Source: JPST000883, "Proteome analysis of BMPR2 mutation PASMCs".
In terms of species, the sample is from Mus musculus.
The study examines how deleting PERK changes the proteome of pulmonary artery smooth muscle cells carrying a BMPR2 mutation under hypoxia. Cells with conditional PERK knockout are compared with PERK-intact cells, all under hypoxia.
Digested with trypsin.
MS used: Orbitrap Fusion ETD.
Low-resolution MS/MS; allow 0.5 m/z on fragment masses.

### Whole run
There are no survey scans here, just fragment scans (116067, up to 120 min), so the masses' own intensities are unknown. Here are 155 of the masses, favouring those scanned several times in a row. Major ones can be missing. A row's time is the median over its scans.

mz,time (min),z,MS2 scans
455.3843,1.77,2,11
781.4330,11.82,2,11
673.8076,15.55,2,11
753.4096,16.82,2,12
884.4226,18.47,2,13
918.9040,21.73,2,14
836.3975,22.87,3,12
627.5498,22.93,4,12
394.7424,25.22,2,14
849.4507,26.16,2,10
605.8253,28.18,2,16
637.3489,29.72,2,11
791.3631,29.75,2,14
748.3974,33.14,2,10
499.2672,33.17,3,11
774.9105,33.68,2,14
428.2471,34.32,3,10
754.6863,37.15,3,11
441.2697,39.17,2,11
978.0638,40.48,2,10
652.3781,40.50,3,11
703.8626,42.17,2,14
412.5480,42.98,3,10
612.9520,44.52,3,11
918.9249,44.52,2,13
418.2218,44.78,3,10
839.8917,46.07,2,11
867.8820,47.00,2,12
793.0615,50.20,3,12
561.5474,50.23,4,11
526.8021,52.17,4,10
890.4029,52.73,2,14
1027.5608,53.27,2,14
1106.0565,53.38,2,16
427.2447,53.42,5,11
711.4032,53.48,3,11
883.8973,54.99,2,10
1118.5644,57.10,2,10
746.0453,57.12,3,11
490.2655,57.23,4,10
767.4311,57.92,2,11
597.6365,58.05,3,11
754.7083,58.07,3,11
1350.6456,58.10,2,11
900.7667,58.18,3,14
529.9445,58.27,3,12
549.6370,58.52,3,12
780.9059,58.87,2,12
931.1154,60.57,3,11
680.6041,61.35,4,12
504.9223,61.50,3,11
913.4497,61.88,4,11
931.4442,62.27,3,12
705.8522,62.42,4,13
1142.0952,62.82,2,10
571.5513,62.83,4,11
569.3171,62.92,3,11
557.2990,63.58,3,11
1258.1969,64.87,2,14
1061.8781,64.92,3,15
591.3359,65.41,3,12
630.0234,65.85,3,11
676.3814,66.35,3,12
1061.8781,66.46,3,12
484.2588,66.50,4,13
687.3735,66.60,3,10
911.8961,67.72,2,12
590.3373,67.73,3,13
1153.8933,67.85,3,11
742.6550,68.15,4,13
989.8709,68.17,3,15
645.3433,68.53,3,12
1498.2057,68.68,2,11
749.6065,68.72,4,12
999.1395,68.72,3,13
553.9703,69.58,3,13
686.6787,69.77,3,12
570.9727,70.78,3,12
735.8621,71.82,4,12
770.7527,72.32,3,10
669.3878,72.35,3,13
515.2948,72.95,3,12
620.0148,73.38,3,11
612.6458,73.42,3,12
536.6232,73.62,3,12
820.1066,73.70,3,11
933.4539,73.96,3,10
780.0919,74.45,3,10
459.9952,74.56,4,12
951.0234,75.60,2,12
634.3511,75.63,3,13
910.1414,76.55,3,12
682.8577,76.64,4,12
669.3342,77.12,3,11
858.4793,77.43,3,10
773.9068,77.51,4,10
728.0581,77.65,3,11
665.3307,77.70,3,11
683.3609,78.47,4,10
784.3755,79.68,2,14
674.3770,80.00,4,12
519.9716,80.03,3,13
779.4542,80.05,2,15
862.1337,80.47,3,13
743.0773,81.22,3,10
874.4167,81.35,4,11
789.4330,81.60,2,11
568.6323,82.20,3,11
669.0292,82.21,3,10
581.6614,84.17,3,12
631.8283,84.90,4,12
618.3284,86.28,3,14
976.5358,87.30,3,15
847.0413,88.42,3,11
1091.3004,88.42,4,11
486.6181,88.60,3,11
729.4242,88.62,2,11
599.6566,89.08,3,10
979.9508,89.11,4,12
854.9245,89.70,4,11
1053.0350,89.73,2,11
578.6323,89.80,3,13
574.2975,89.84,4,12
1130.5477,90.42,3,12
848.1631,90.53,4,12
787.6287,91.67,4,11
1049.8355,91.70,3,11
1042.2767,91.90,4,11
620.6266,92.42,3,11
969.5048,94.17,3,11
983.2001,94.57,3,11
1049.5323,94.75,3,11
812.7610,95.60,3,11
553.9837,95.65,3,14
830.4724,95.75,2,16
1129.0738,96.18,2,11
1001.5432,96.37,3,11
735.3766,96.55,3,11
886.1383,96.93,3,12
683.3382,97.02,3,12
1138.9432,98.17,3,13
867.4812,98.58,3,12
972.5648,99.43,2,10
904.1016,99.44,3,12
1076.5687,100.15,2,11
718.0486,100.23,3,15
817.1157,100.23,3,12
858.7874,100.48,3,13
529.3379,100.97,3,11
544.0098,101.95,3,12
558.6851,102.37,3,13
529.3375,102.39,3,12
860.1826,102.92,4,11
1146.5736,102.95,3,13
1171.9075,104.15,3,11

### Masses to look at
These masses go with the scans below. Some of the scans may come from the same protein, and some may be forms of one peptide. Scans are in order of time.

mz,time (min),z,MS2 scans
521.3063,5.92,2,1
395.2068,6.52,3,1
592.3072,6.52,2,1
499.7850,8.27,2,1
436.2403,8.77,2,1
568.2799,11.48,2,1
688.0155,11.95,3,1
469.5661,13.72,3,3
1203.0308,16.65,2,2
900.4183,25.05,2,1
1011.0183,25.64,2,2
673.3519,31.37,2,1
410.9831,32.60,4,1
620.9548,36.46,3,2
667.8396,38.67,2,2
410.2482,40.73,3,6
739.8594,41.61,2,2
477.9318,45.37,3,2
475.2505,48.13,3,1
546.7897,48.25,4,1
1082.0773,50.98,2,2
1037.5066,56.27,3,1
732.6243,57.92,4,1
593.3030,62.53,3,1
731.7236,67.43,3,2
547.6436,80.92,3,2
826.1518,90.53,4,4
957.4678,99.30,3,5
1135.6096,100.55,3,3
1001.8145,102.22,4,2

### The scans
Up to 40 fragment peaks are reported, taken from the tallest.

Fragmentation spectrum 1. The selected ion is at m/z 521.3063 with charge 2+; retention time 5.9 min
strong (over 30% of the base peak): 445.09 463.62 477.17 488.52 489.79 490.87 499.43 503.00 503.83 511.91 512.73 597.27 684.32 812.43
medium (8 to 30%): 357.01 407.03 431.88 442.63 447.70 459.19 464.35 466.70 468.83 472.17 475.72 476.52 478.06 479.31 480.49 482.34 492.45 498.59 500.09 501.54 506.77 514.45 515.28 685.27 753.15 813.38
Candidates, best first:
1. TKKSPEPVR: secure, 99%
From: CCN family member 1 (Ccn1, P18406)
Peak annotations: 500.09 -> y4 | 597.27 -> y5 +P | 684.32 -> y6 +S | 812.43 -> y7 +K | 445.09 -> b4 | 511.91 -> parent-H2O++ | 685.27 -> y6 isotope | 813.38 -> y7 isotope

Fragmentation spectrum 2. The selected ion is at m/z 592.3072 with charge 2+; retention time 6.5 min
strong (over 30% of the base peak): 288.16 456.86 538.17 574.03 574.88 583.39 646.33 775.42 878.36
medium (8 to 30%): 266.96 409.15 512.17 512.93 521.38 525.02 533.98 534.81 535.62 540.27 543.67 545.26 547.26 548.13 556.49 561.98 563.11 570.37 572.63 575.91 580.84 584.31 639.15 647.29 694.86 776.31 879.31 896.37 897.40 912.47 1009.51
Candidates, best first:
1. AAEHETKELR: secure, 99%
From: Equilibrative nucleobase transporter 1 (Slc43a3, A2AVZ9)
Peak annotations: 288.16 -> y2 +LR | 545.26 -> y4 +KE | 646.33 -> y5 +T | 775.42 -> y6 +E | 912.47 -> y7 +H | 456.86 -> y7++ | 521.38 -> y8++ +E | 409.15 -> b4 | 538.17 -> b5 +E | 639.15 -> b6 +T | 896.37 -> b8 +KE | 1009.51 -> b9 +L | 878.36 -> b8-H2O | 583.39 -> parent-H2O++ | 647.29 -> y5 isotope | 776.31 -> y6 isotope | 897.40 -> b8 isotope

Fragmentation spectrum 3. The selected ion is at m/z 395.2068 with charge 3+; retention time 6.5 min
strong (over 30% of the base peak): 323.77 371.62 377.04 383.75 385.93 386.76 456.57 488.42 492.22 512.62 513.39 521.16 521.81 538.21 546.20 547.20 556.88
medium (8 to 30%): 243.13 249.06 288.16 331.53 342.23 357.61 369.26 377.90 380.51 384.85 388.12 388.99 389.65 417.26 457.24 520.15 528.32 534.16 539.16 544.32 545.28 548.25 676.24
Same neutral mass as scan 2, in a different charge state and at about the same time. Recurring here: that scan's b5, y2, y4, y7++ and y8++.
Candidates, best first:
1. AAEHETKELR: secure, 99%
From: Equilibrative nucleobase transporter 1 (Slc43a3, A2AVZ9)
Peak annotations: 288.16 -> y2 +LR | 417.26 -> y3 +E | 545.28 -> y4 +K | 323.77 -> y5++ +T | 388.12 -> y6++ +E | 456.57 -> y7++ +H | 521.16 -> y8++ +E | 556.88 -> y9++ +A | 538.21 -> b5 | 528.32 -> y4-NH3 | 539.16 -> b5 isotope

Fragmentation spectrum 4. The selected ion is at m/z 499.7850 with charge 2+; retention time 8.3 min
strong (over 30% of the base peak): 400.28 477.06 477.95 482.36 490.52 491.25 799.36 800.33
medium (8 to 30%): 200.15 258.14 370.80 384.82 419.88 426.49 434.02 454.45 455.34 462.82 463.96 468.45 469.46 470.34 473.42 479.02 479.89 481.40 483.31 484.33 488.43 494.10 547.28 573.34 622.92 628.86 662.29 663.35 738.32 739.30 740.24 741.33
Candidates, best first:
1. AKHDISSIK: secure, 99%
From: Procollagen-lysine,2-oxoglutarate 5-dioxygenase 2 (Plod2, Q9R0B9)
Peak annotations: 662.29 -> y6 | 799.36 -> y7 +H | 400.28 -> y7++ | 200.15 -> b2 +AK | 547.28 -> y5 or b5-H2O | 490.52 -> parent-H2O++ | 663.35 -> y6 isotope | 800.33 -> y7 isotope

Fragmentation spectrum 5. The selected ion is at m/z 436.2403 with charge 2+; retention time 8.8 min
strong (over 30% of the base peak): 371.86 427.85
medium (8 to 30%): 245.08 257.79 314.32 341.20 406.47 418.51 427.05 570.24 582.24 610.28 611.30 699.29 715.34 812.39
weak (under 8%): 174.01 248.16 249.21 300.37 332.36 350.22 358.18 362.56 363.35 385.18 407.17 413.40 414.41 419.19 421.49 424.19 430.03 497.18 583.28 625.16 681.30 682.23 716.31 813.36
Candidates, best first:
1. RGGSRLPE: secure, 99%
From: Translocator protein (Tspo, P50637)
Peak annotations: 245.08 -> y2 +PE | 715.34 -> y7 | 314.32 -> b6++ | 610.28 -> b6-NH3 | 257.79 -> y4++ or b5++ | 341.20 -> b4-NH3 or y3-NH3 | 427.05 -> parent-H2O++ | 611.30 -> b6-NH3 isotope | 716.31 -> y7 isotope

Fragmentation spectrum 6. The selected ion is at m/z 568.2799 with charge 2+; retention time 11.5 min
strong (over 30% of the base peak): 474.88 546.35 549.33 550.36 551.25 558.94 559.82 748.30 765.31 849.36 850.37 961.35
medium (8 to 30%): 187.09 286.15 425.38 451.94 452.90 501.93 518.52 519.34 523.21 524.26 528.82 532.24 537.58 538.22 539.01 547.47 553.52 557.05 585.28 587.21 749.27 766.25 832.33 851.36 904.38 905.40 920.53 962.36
Candidates, best first:
1. TLRSEMNER: secure, 99%
From: Procollagen-lysine,2-oxoglutarate 5-dioxygenase 2 (Plod2, Q9R0B9)
Peak annotations: 549.33 -> y4 | 765.31 -> y6 +SE | 587.21 -> b5 | 832.33 -> b7 +MN | 961.35 -> b8 +E | 286.15 -> y2-H2O | 532.24 -> y4-NH3 | 904.38 -> y7-NH3 | 187.09 -> a2 | 558.94 -> parent-H2O++ | 766.25 -> y6 isotope | 905.40 -> y7-NH3 isotope | 962.36 -> b8 isotope

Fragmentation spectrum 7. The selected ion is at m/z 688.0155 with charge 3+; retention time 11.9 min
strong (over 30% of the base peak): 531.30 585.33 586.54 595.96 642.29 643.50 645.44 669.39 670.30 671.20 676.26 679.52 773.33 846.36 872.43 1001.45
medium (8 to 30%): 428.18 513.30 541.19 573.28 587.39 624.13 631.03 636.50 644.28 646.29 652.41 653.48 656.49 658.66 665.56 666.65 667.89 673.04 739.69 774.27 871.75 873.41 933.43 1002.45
Candidates, best first:
1. YRPVSGGESKEVSTPANQR: secure, 99%
From: Collagen alpha-1(XII) chain (Col12a1, Q60847)
Peak annotations: 585.33 -> y5 | 773.33 -> y7 +ST | 872.43 -> y8 +V | 1001.45 -> y9 +E | 846.36 -> b8 | 933.43 -> b9 +S | 531.30 -> b10++ +K | 595.96 -> b11++ +E | 645.44 -> b12++ +V | 642.29 -> b6-H2O | 636.50 -> b12-H2O++ | 774.27 -> y7 isotope | 873.41 -> y8 isotope | 1002.45 -> y9 isotope

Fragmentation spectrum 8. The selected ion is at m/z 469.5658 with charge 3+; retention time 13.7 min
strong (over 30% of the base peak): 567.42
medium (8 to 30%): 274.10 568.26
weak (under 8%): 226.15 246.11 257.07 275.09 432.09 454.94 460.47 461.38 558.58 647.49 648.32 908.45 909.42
Candidates, best first:
1. YTTNSSADHRVR: uncertain, 45%
From: Retinoic acid receptor beta (Rarb, P22605), if the peptide is right
Peak annotations: 274.10 -> y2 +VR | 257.07 -> y2-NH3 | 567.42 -> y4 or b10++

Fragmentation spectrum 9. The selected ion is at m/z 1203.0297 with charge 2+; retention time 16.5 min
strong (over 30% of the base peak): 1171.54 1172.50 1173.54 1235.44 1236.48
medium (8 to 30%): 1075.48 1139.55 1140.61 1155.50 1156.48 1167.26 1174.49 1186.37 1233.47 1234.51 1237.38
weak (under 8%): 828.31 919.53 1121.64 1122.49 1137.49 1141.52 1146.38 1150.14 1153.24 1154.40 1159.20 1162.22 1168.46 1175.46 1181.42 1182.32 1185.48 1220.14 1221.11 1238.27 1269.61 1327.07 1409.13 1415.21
Candidates, best first:
1. TC(+57.02)MSRSSC(+57.02)NSASSTPDSARSVR via the M+1 peak: uncertain, 60%
From: DNA topoisomerase 2-binding protein 1 (Topbp1, Q6ZQF0), if the peptide is right
Peak annotations: 1075.48 -> y10 | 1233.47 -> y12 +AS | 1171.54 -> b10 | 1153.24 -> b10-H2O | 1172.50 -> b10 isotope

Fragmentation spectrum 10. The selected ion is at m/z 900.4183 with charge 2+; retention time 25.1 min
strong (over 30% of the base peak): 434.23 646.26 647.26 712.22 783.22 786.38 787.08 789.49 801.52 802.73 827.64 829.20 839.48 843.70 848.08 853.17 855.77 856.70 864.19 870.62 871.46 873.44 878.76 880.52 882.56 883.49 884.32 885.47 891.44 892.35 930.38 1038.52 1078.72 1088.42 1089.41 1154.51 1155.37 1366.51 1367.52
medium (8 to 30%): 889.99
Candidates, best first:
1. AKYAYDSAFHPDTGEK: probable, 90%
From: Sideroflexin-1 (Sfxn1, Q99JR1)
Peak annotations: 646.26 -> y6 | 783.22 -> y7 +H | 930.38 -> y8 +F | 1088.42 -> y10 +SA | 1366.51 -> y12 +YD | 712.22 -> b6 | 1154.51 -> b10 | 434.23 -> y4 or b4 | 891.44 -> parent-H2O++ | 647.26 -> y6 isotope | 1089.41 -> y10 isotope | 1155.37 -> b10 isotope | 1367.52 -> y12 isotope

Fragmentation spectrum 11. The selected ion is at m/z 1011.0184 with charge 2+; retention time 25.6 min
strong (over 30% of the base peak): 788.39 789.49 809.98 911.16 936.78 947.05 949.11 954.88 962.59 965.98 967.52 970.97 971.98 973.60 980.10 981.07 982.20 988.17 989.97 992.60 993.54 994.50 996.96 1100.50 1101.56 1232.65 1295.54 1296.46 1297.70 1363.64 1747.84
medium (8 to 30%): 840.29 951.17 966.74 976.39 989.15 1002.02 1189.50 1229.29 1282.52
Candidates, best first:
1. IC(+57.02)EVRPC(+57.02)GQPVYSSLKK: probable, 90%
From: CCN family member 1 (Ccn1, P18406)
Peak annotations: 1363.64 -> y12 | 809.98 -> y14++ +VR | 1747.84 -> y15 +E | 1100.50 -> b9 | 1296.46 -> b11 +PV | 1002.02 -> parent-H2O++

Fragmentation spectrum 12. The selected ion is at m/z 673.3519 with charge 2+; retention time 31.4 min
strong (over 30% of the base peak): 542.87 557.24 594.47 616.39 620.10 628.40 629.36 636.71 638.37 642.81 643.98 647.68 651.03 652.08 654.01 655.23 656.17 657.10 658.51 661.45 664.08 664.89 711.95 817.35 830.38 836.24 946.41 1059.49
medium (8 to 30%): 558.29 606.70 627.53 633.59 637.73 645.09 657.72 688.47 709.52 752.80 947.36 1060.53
Candidates, best first:
1. ASKLEEELAAER: secure, 99%
From: CTTNBP2 N-terminal-like protein (Cttnbp2nl, Q99LJ0)
Peak annotations: 688.47 -> y6 | 817.35 -> y7 +E | 946.41 -> y8 +E | 1059.49 -> y9 +L | 594.47 -> y10++ +K | 664.08 -> parent-H2O++ | 947.36 -> y8 isotope | 1060.53 -> y9 isotope

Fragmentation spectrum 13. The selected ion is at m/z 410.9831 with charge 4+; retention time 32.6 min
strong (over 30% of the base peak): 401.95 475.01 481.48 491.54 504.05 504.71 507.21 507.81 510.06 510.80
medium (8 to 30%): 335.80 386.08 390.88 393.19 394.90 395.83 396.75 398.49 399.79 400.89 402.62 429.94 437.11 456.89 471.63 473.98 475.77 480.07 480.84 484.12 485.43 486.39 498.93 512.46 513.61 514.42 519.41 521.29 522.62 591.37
Candidates, best first:
1. NAGTC(+57.02)LSPAVIVGLLR: favoured, 70%
From: D-3-phosphoglycerate dehydrogenase (Phgdh, Q61753), if the peptide is right
Peak annotations: 504.05 -> b5

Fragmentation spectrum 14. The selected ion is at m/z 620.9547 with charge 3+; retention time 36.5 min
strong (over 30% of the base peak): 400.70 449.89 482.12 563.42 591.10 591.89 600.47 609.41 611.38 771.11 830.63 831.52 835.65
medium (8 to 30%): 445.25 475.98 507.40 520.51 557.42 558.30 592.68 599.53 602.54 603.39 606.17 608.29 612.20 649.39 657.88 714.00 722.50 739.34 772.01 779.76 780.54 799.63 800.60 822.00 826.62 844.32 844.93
Candidates, best first:
1. (+42.01)-MEDEDGEDRALLGGRR: secure, 99%
From: Lysosomal dipeptide transporter MFSD1 (Mfsd1, Q9DC37)
Peak annotations: 445.25 -> y4 | 449.89 -> y8++ | 507.40 -> y9++ +D | 600.47 -> y11++ +GE | 400.70 -> y11+++ | 657.88 -> y12++ +D | 722.50 -> y13++ +E | 779.76 -> y14++ +D | 520.51 -> y14+++ | 482.12 -> b8++ or y13+++ | 844.32 -> y15++ or b15++

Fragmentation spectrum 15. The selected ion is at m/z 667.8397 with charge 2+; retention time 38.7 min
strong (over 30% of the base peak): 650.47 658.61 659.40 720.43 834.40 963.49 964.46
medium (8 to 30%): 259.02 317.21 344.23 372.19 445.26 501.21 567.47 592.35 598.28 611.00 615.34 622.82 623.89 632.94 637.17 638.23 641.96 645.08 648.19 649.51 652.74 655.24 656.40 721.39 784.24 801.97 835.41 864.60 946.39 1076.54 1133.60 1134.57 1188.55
Candidates, best first:
1. NSGIENGAFQGLK: secure, 99%
From: Decorin (Dcn, P28654)
Peak annotations: 317.21 -> y3 +GLK | 445.26 -> y4 +Q | 592.35 -> y5 +F | 720.43 -> y7 +GA | 834.40 -> y8 +N | 963.49 -> y9 +E | 1076.54 -> y10 +I | 1133.60 -> y11 +G | 567.47 -> y11++ | 611.00 -> y12++ +S | 259.02 -> b3 +NSG | 372.19 -> b4 +I | 501.21 -> b5 +E | 615.34 -> b6 +N | 1188.55 -> b12 | 598.28 -> b6-NH3 | 655.24 -> b7-NH3 | 344.23 -> a4 | 658.61 -> parent-H2O++ | 721.39 -> y7 isotope | 835.41 -> y8 isotope | 964.46 -> y9 isotope | 1134.57 -> y11 isotope

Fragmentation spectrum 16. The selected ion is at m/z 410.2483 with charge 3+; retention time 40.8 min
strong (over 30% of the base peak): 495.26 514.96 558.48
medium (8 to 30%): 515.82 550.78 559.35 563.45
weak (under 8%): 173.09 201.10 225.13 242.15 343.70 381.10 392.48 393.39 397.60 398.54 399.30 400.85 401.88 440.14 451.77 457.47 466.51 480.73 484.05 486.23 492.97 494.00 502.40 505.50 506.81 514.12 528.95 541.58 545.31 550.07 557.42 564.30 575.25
Candidates, best first:
1. ISPEAFKPLVK: uncertain, 50%
From: Decorin (Dcn, P28654), if the peptide is right
Peak annotations: 514.96 -> y9++ | 558.48 -> y10++ +S | 201.10 -> b2 +IS | 173.09 -> a2

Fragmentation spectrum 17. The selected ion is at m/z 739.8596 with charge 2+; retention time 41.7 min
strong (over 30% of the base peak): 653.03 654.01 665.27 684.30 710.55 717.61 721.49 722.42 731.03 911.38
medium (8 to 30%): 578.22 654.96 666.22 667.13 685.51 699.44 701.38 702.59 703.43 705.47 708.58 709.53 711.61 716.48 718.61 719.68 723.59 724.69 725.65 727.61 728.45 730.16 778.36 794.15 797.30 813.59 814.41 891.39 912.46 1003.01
Candidates, best first:
1. QVCEQLISGQMSR: favoured, 65%
From: Collagen alpha-1(XII) chain (Col12a1, Q60847), if the peptide is right
Peak annotations: 578.22 -> y5 | 665.27 -> y6 +S | 778.36 -> y7 +I | 891.39 -> y8 +L | 701.38 -> b6 | 797.30 -> b7-NH3 | 731.03 -> parent-H2O++ | 666.22 -> y6 isotope

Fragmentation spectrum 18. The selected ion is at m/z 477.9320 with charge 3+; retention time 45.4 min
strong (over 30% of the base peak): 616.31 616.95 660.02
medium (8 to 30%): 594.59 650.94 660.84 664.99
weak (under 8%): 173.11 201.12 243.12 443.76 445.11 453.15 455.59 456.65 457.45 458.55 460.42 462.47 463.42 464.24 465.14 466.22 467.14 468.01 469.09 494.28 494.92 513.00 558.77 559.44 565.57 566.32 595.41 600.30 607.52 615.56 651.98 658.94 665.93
Candidates, best first:
1. LSDETLLEISRR: probable, 85%
From: Hexokinase-2 (Hk2, O08528)
Peak annotations: 443.76 -> y7++ | 494.28 -> y8++ +T | 558.77 -> y9++ +E | 616.31 -> y10++ +D | 201.12 -> b2 +LS | 445.11 -> b4 +DE | 650.94 -> y11-H2O++ | 660.02 -> y11++ or y5

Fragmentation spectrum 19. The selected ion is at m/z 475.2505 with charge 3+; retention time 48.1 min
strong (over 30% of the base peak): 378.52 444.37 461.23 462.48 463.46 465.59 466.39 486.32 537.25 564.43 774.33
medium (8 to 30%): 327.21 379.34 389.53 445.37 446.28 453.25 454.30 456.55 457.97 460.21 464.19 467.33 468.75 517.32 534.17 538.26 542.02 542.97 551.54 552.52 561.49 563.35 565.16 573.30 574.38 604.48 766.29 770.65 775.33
Candidates, best first:
1. C(+57.02)LATLSQIAYQR: probable, 90%
From: Caldesmon 1 (Cald1, D3Z6I7)
Peak annotations: 466.39 -> y3 +YQR | 537.25 -> y4 +A | 774.33 -> b7 | 444.37 -> b8++ +I | 561.49 -> b10++ +AY | 327.21 -> b3-H2O | 467.33 -> y3 isotope | 538.26 -> y4 isotope | 775.33 -> b7 isotope

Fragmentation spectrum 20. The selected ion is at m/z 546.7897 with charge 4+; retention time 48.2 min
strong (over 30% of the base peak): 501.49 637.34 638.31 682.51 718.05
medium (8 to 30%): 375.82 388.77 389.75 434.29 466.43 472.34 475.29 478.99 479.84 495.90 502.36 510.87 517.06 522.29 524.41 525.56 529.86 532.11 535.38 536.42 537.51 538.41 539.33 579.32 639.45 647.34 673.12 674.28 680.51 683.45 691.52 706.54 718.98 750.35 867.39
Candidates, best first:
1. KIPYKGGNTMTGDAIDYLVK: probable, 90%
From: Collagen alpha-1(XII) chain (Col12a1, Q60847)
Peak annotations: 522.29 -> y4 | 637.34 -> y5 +D | 750.35 -> y6 +I | 682.51 -> b13++ | 718.05 -> b14++ +A | 638.31 -> y5 isotope

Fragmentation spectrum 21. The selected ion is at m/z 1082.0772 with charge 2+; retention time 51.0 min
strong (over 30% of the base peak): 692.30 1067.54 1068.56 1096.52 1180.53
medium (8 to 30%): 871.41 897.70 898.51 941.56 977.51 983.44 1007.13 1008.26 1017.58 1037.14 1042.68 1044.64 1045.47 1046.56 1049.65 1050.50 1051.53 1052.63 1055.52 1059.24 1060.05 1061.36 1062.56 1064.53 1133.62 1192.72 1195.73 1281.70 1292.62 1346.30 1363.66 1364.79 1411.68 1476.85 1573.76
Candidates, best first:
1. VKNTFYETLPVAINGNGPTK: probable, 90%
From: Procollagen-lysine,2-oxoglutarate 5-dioxygenase 2 (Plod2, Q9R0B9)
Peak annotations: 871.41 -> y9 | 1067.54 -> y11 +PV | 1180.53 -> y12 +L | 1281.70 -> y13 +T | 1573.76 -> y15 +YE | 983.44 -> b8 | 1096.52 -> b9 +L | 1292.62 -> b11 +PV | 1363.66 -> b12 +A | 1476.85 -> b13 +I | 1068.56 -> y11 isotope | 1364.79 -> b12 isotope

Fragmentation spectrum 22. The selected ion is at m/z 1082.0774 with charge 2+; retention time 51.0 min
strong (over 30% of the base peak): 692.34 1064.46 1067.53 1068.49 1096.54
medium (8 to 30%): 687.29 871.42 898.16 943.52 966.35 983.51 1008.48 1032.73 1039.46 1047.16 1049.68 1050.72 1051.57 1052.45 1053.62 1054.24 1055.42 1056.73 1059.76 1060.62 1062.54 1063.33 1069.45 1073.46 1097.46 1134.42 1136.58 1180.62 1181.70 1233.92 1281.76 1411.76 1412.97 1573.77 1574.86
Same precursor as scan 21 and at about the same time. Recurring here: scan 21's b8, b9, y9, y11, y12, y13 and y15.
Candidates, best first:
1. VKNTFYETLPVAINGNGPTK: probable, 90%
From: Procollagen-lysine,2-oxoglutarate 5-dioxygenase 2 (Plod2, Q9R0B9)
Peak annotations: 687.29 -> y7 | 871.42 -> y9 +AI | 1067.53 -> y11 +PV | 1180.62 -> y12 +L | 1281.76 -> y13 +T | 1573.77 -> y15 +YE | 1032.73 -> y19++ | 983.51 -> b8 | 1096.54 -> b9 +L | 966.35 -> b8-NH3 | 1068.49 -> y11 isotope | 1097.46 -> b9 isotope | 1181.70 -> y12 isotope | 1574.86 -> y15 isotope

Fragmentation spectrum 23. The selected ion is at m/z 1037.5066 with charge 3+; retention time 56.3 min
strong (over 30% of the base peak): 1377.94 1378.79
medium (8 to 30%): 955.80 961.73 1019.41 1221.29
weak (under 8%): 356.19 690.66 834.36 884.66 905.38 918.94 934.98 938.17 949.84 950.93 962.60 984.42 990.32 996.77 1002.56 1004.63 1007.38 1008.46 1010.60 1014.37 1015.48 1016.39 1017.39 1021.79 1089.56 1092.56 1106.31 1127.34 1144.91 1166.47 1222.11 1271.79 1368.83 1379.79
Candidates, best first:
1. NLQPDTPYTITVVPVYTEGDGGRTSDTGR via the M+1 peak: outside chance, 25%
From: Collagen alpha-1(XII) chain (Col12a1, Q60847), if the peptide is right
Peak annotations: 834.36 -> y16++ | 1221.29 -> y23++ | 1271.79 -> y24++ +T | 1377.94 -> y26++ +PD | 961.73 -> y27+++ +Q | 356.19 -> b3 +NLQ | 955.80 -> y27-H2O+++ or y27-NH3+++

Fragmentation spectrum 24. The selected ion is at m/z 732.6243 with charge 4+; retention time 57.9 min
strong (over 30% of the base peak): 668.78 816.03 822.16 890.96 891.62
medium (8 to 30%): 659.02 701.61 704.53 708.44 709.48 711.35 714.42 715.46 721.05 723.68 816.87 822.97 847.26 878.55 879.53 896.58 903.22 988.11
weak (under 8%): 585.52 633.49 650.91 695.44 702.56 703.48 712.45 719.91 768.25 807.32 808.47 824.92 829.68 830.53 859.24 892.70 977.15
Candidates, best first:
1. ATEEIADSSPLGLTDSGNPKLYRDHLK: uncertain, 60%
From: NACHT, LRR and PYD domains-containing protein 4F (Nlrp4g, Q3UWL9), if the peptide is right
Peak annotations: 714.42 -> y12++ | 704.53 -> y19+++

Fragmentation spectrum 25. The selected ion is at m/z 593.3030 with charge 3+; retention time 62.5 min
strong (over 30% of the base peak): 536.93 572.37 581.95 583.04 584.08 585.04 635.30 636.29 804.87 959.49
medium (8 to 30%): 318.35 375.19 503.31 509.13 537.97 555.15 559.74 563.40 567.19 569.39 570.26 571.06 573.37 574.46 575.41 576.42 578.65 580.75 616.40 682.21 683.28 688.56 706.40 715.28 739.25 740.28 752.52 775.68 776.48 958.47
Candidates, best first:
1. YLNSGGFIGYAPYISR: probable, 90%
From: Procollagen-lysine,2-oxoglutarate 5-dioxygenase 2 (Plod2, Q9R0B9)
Peak annotations: 375.19 -> y3 +ISR | 635.30 -> y5 +PY | 318.35 -> y5++ | 706.40 -> y6 +A | 739.25 -> b7 | 536.93 -> b10++ +IGY | 572.37 -> b11++ +A | 563.40 -> b11-H2O++ | 636.29 -> y5 isotope

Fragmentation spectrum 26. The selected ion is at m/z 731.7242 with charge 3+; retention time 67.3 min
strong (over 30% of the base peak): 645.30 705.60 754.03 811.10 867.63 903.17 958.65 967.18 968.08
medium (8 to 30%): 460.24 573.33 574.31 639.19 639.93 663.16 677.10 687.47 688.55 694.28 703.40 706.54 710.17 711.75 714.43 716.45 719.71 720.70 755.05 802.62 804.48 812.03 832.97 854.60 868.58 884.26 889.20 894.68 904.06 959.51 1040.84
Candidates, best first:
1. IFQALNGATDEVVLKFENGK: probable, 90%
From: Procollagen-lysine,2-oxoglutarate 5-dioxygenase 2 (Plod2, Q9R0B9)
Peak annotations: 754.03 -> y14++ | 811.10 -> y15++ +N | 867.63 -> y16++ +L | 903.17 -> y17++ +A | 967.18 -> y18++ +Q | 645.30 -> y18+++ | 1040.84 -> y19++ +F | 694.28 -> y19+++ | 460.24 -> b4 | 573.33 -> b5 +L | 687.47 -> b6 +N | 716.45 -> a7 or y13-H2O++

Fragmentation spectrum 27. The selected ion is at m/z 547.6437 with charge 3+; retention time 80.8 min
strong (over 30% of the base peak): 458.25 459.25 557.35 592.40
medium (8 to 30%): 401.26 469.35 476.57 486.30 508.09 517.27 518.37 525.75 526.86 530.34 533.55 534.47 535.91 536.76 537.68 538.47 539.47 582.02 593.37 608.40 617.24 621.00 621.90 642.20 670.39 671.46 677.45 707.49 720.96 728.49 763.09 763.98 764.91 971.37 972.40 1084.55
Candidates, best first:
1. NAGTC(+57.02)LSPAVIVGLLR: secure, 99%
From: D-3-phosphoglycerate dehydrogenase (Phgdh, Q61753)
Peak annotations: 401.26 -> y3 +LLR | 458.25 -> y4 +G | 557.35 -> y5 +V | 670.39 -> y6 +I | 469.35 -> y9++ +PAV | 728.49 -> y14++ | 617.24 -> b6 | 971.37 -> b10 | 486.30 -> b10++ | 1084.55 -> b11 +I | 592.40 -> b12++ +V | 621.00 -> b13++ +G | 677.45 -> b14++ +L | 459.25 -> y4 isotope | 671.46 -> y6 isotope | 972.40 -> b10 isotope

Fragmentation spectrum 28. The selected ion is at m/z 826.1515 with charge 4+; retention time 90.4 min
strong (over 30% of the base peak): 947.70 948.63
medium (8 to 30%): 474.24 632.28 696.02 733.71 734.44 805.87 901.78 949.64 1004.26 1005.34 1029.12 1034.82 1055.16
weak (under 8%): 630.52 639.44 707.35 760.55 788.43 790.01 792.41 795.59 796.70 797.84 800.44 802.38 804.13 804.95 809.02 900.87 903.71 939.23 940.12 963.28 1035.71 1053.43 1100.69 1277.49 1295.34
Candidates, best first:
1. SLYDDIEAGETTLPGDAIHTMIENLQPETK: uncertain, 60%
From: Collagen alpha-1(XII) chain (Col12a1, Q60847), if the peptide is right
Peak annotations: 474.24 -> y4 | 947.70 -> y17++ | 632.28 -> y17+++ | 1004.26 -> y18++ +L | 1034.82 -> y28+++ | 707.35 -> b6 | 1277.49 -> b12-H2O

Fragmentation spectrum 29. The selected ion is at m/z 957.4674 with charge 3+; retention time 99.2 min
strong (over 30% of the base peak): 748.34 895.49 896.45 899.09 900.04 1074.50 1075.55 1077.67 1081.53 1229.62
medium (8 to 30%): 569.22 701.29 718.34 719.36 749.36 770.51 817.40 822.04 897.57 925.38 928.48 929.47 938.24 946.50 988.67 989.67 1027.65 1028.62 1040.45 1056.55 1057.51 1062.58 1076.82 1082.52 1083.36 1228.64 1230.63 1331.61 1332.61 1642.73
Candidates, best first:
1. IFTENIVEQPC(+57.02)PDVFWFPIFSER: probable, 90%
From: Procollagen-lysine,2-oxoglutarate 5-dioxygenase 2 (Plod2, Q9R0B9)
Peak annotations: 748.34 -> y6 | 895.49 -> y7 +F | 1081.53 -> y8 +W | 1228.64 -> y9 +F | 770.51 -> y12++ +PDV | 899.09 -> y14++ +PC(+57.02) | 1027.65 -> y16++ +EQ | 1076.82 -> y17++ +V | 718.34 -> b6 | 817.40 -> b7 +V | 946.50 -> b8 +E | 1074.50 -> b9 +Q | 1331.61 -> b11 +PC(+57.02) | 1642.73 -> b14 +PDV | 822.04 -> b14++ | 988.67 -> b16++ +FW | 701.29 -> b6-NH3 | 928.48 -> b8-H2O | 929.47 -> b8-NH3 | 1056.55 -> b9-H2O | 1057.51 -> b9-NH3 | 719.36 -> b6 isotope | 749.36 -> y6 isotope | 896.45 -> y7 isotope | 1075.55 -> b9 isotope | 1082.52 -> y8 isotope | 1332.61 -> b11 isotope

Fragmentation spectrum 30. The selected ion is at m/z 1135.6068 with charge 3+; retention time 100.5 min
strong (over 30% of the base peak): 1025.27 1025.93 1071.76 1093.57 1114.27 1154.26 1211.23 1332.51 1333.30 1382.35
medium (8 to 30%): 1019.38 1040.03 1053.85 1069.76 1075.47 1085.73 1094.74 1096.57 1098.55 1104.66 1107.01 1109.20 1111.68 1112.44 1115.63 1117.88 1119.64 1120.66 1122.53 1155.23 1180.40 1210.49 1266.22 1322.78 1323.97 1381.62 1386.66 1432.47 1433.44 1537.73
Candidates, best first:
1. SGDAPLTVN(+0.98)ELGTAYVSATTGAVATALGLNALTKR: uncertain, 45%
2. SGDAPLTVNELGTAYVSATTGAVATALGLN(+0.98)ALTKR: outside chance, 20%
The doubt is over which residue is modified.
From: Sideroflexin-1 (Sfxn1, Q99JR1), if the peptide is right
Peak annotations (first sequence): 1075.47 -> y22++ | 1154.26 -> y24++ +GT | 1332.51 -> y27++ +N(+0.98)EL | 1382.35 -> y28++ +V | 1537.73 -> y31++ +PLT | 1025.93 -> y31+++ | 1098.55 -> b11

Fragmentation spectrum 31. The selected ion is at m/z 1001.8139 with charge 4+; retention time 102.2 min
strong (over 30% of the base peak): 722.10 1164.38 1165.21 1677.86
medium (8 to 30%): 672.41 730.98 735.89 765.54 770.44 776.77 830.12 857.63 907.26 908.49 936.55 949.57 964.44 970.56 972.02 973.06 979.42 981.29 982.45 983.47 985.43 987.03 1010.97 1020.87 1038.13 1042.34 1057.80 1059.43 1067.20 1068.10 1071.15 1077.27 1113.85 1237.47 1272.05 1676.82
Candidates, best first:
1. TPIPTPSTLPALATVSEPPGPLPSVPVESSLLSGVVQVLR via the M+1 peak: uncertain, 60%
From: Low-density lipoprotein receptor-related protein 10 (Lrp10, Q7TQH7), if the peptide is right
Peak annotations: 770.44 -> y7 | 857.63 -> y8 +S | 970.56 -> y9 +L | 1067.20 -> y21++ | 1164.38 -> y23++ +PP | 1272.05 -> y25++ +SE | 1676.82 -> b17 | 964.44 -> b20++ +PPG | 1677.86 -> b17 isotope

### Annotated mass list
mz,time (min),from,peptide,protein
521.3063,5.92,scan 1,TKKSPEPVR,Ccn1
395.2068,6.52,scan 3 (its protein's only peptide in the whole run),AAEHETKELR,Slc43a3 (rests on one peptide)
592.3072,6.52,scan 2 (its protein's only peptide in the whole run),AAEHETKELR,Slc43a3 (rests on one peptide)
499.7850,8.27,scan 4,AKHDISSIK,Plod2
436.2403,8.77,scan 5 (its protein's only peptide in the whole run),RGGSRLPE,Tspo (rests on one peptide)
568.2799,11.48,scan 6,TLRSEMNER,Plod2
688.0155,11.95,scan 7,YRPVSGGESKEVSTPANQR,Col12a1
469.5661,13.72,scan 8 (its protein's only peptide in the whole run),YTTNSSADHRVR (only a guess),"Rarb, if the peptide is right (rests on one peptide)"
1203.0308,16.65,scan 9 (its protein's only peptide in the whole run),TC(+57.02)MSRSSC(+57.02)NSASSTPDSARSVR via the M+1 peak (uncertain),"Topbp1, if the peptide is right (rests on one peptide)"
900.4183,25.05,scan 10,AKYAYDSAFHPDTGEK,Sfxn1
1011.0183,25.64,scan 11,IC(+57.02)EVRPC(+57.02)GQPVYSSLKK,Ccn1
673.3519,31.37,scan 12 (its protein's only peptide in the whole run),ASKLEEELAAER,Cttnbp2nl (rests on one peptide)
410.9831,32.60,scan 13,NAGTC(+57.02)LSPAVIVGLLR (uncertain),"Phgdh, if the peptide is right"
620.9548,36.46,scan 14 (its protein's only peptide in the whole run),(+42.01)-MEDEDGEDRALLGGRR,Mfsd1 (rests on one peptide)
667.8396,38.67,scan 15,NSGIENGAFQGLK,Dcn
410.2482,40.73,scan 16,ISPEAFKPLVK (uncertain),"Dcn, if the peptide is right"
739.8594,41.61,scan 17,QVCEQLISGQMSR (uncertain),"Col12a1, if the peptide is right"
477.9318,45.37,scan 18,LSDETLLEISRR,Hk2
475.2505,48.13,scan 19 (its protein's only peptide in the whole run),C(+57.02)LATLSQIAYQR,Cald1 (rests on one peptide)
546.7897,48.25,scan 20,KIPYKGGNTMTGDAIDYLVK,Col12a1
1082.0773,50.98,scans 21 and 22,VKNTFYETLPVAINGNGPTK,Plod2
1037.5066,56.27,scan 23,NLQPDTPYTITVVPVYTEGDGGRTSDTGR via the M+1 peak (only a guess),"Col12a1, if the peptide is right"
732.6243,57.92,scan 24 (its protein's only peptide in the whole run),ATEEIADSSPLGLTDSGNPKLYRDHLK (uncertain),"Nlrp4g, if the peptide is right (rests on one peptide)"
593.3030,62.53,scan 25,YLNSGGFIGYAPYISR,Plod2
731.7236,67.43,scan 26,IFQALNGATDEVVLKFENGK,Plod2
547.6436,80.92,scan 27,NAGTC(+57.02)LSPAVIVGLLR,Phgdh
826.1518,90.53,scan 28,SLYDDIEAGETTLPGDAIHTMIENLQPETK (uncertain),"Col12a1, if the peptide is right"
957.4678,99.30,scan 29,IFTENIVEQPC(+57.02)PDVFWFPIFSER,Plod2
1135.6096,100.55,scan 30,SGDAPLTVN(+0.98)ELGTAYVSATTGAVATALGLNALTKR (only a guess),"Sfxn1, if the peptide is right"
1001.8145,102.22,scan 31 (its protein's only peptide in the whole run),TPIPTPSTLPALATVSEPPGPLPSVPVESSLLSGVVQVLR via the M+1 peak (uncertain),"Lrp10, if the peptide is right (rests on one peptide)"

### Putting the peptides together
- Scans 1 and 11: 2 peptides of CCN family member 1 (Ccn1, P18406). These scans cover residues 264-280 and 287-295 of its 379 residues.
- Scans 4, 6, 21, 22, 25, 26 and 29: 6 peptides of Procollagen-lysine,2-oxoglutarate 5-dioxygenase 2 (Plod2, Q9R0B9). These scans cover residues 163-178, 218-237, 240-259, 350-358, 471-479 and 552-574 of its 737 residues.
- Scans 7 and 20: 2 peptides of Collagen alpha-1(XII) chain (Col12a1, Q60847). These scans cover residues 209-228 and 757-775 of its 3120 residues. Scans 17, 23 and 28 may belong here too.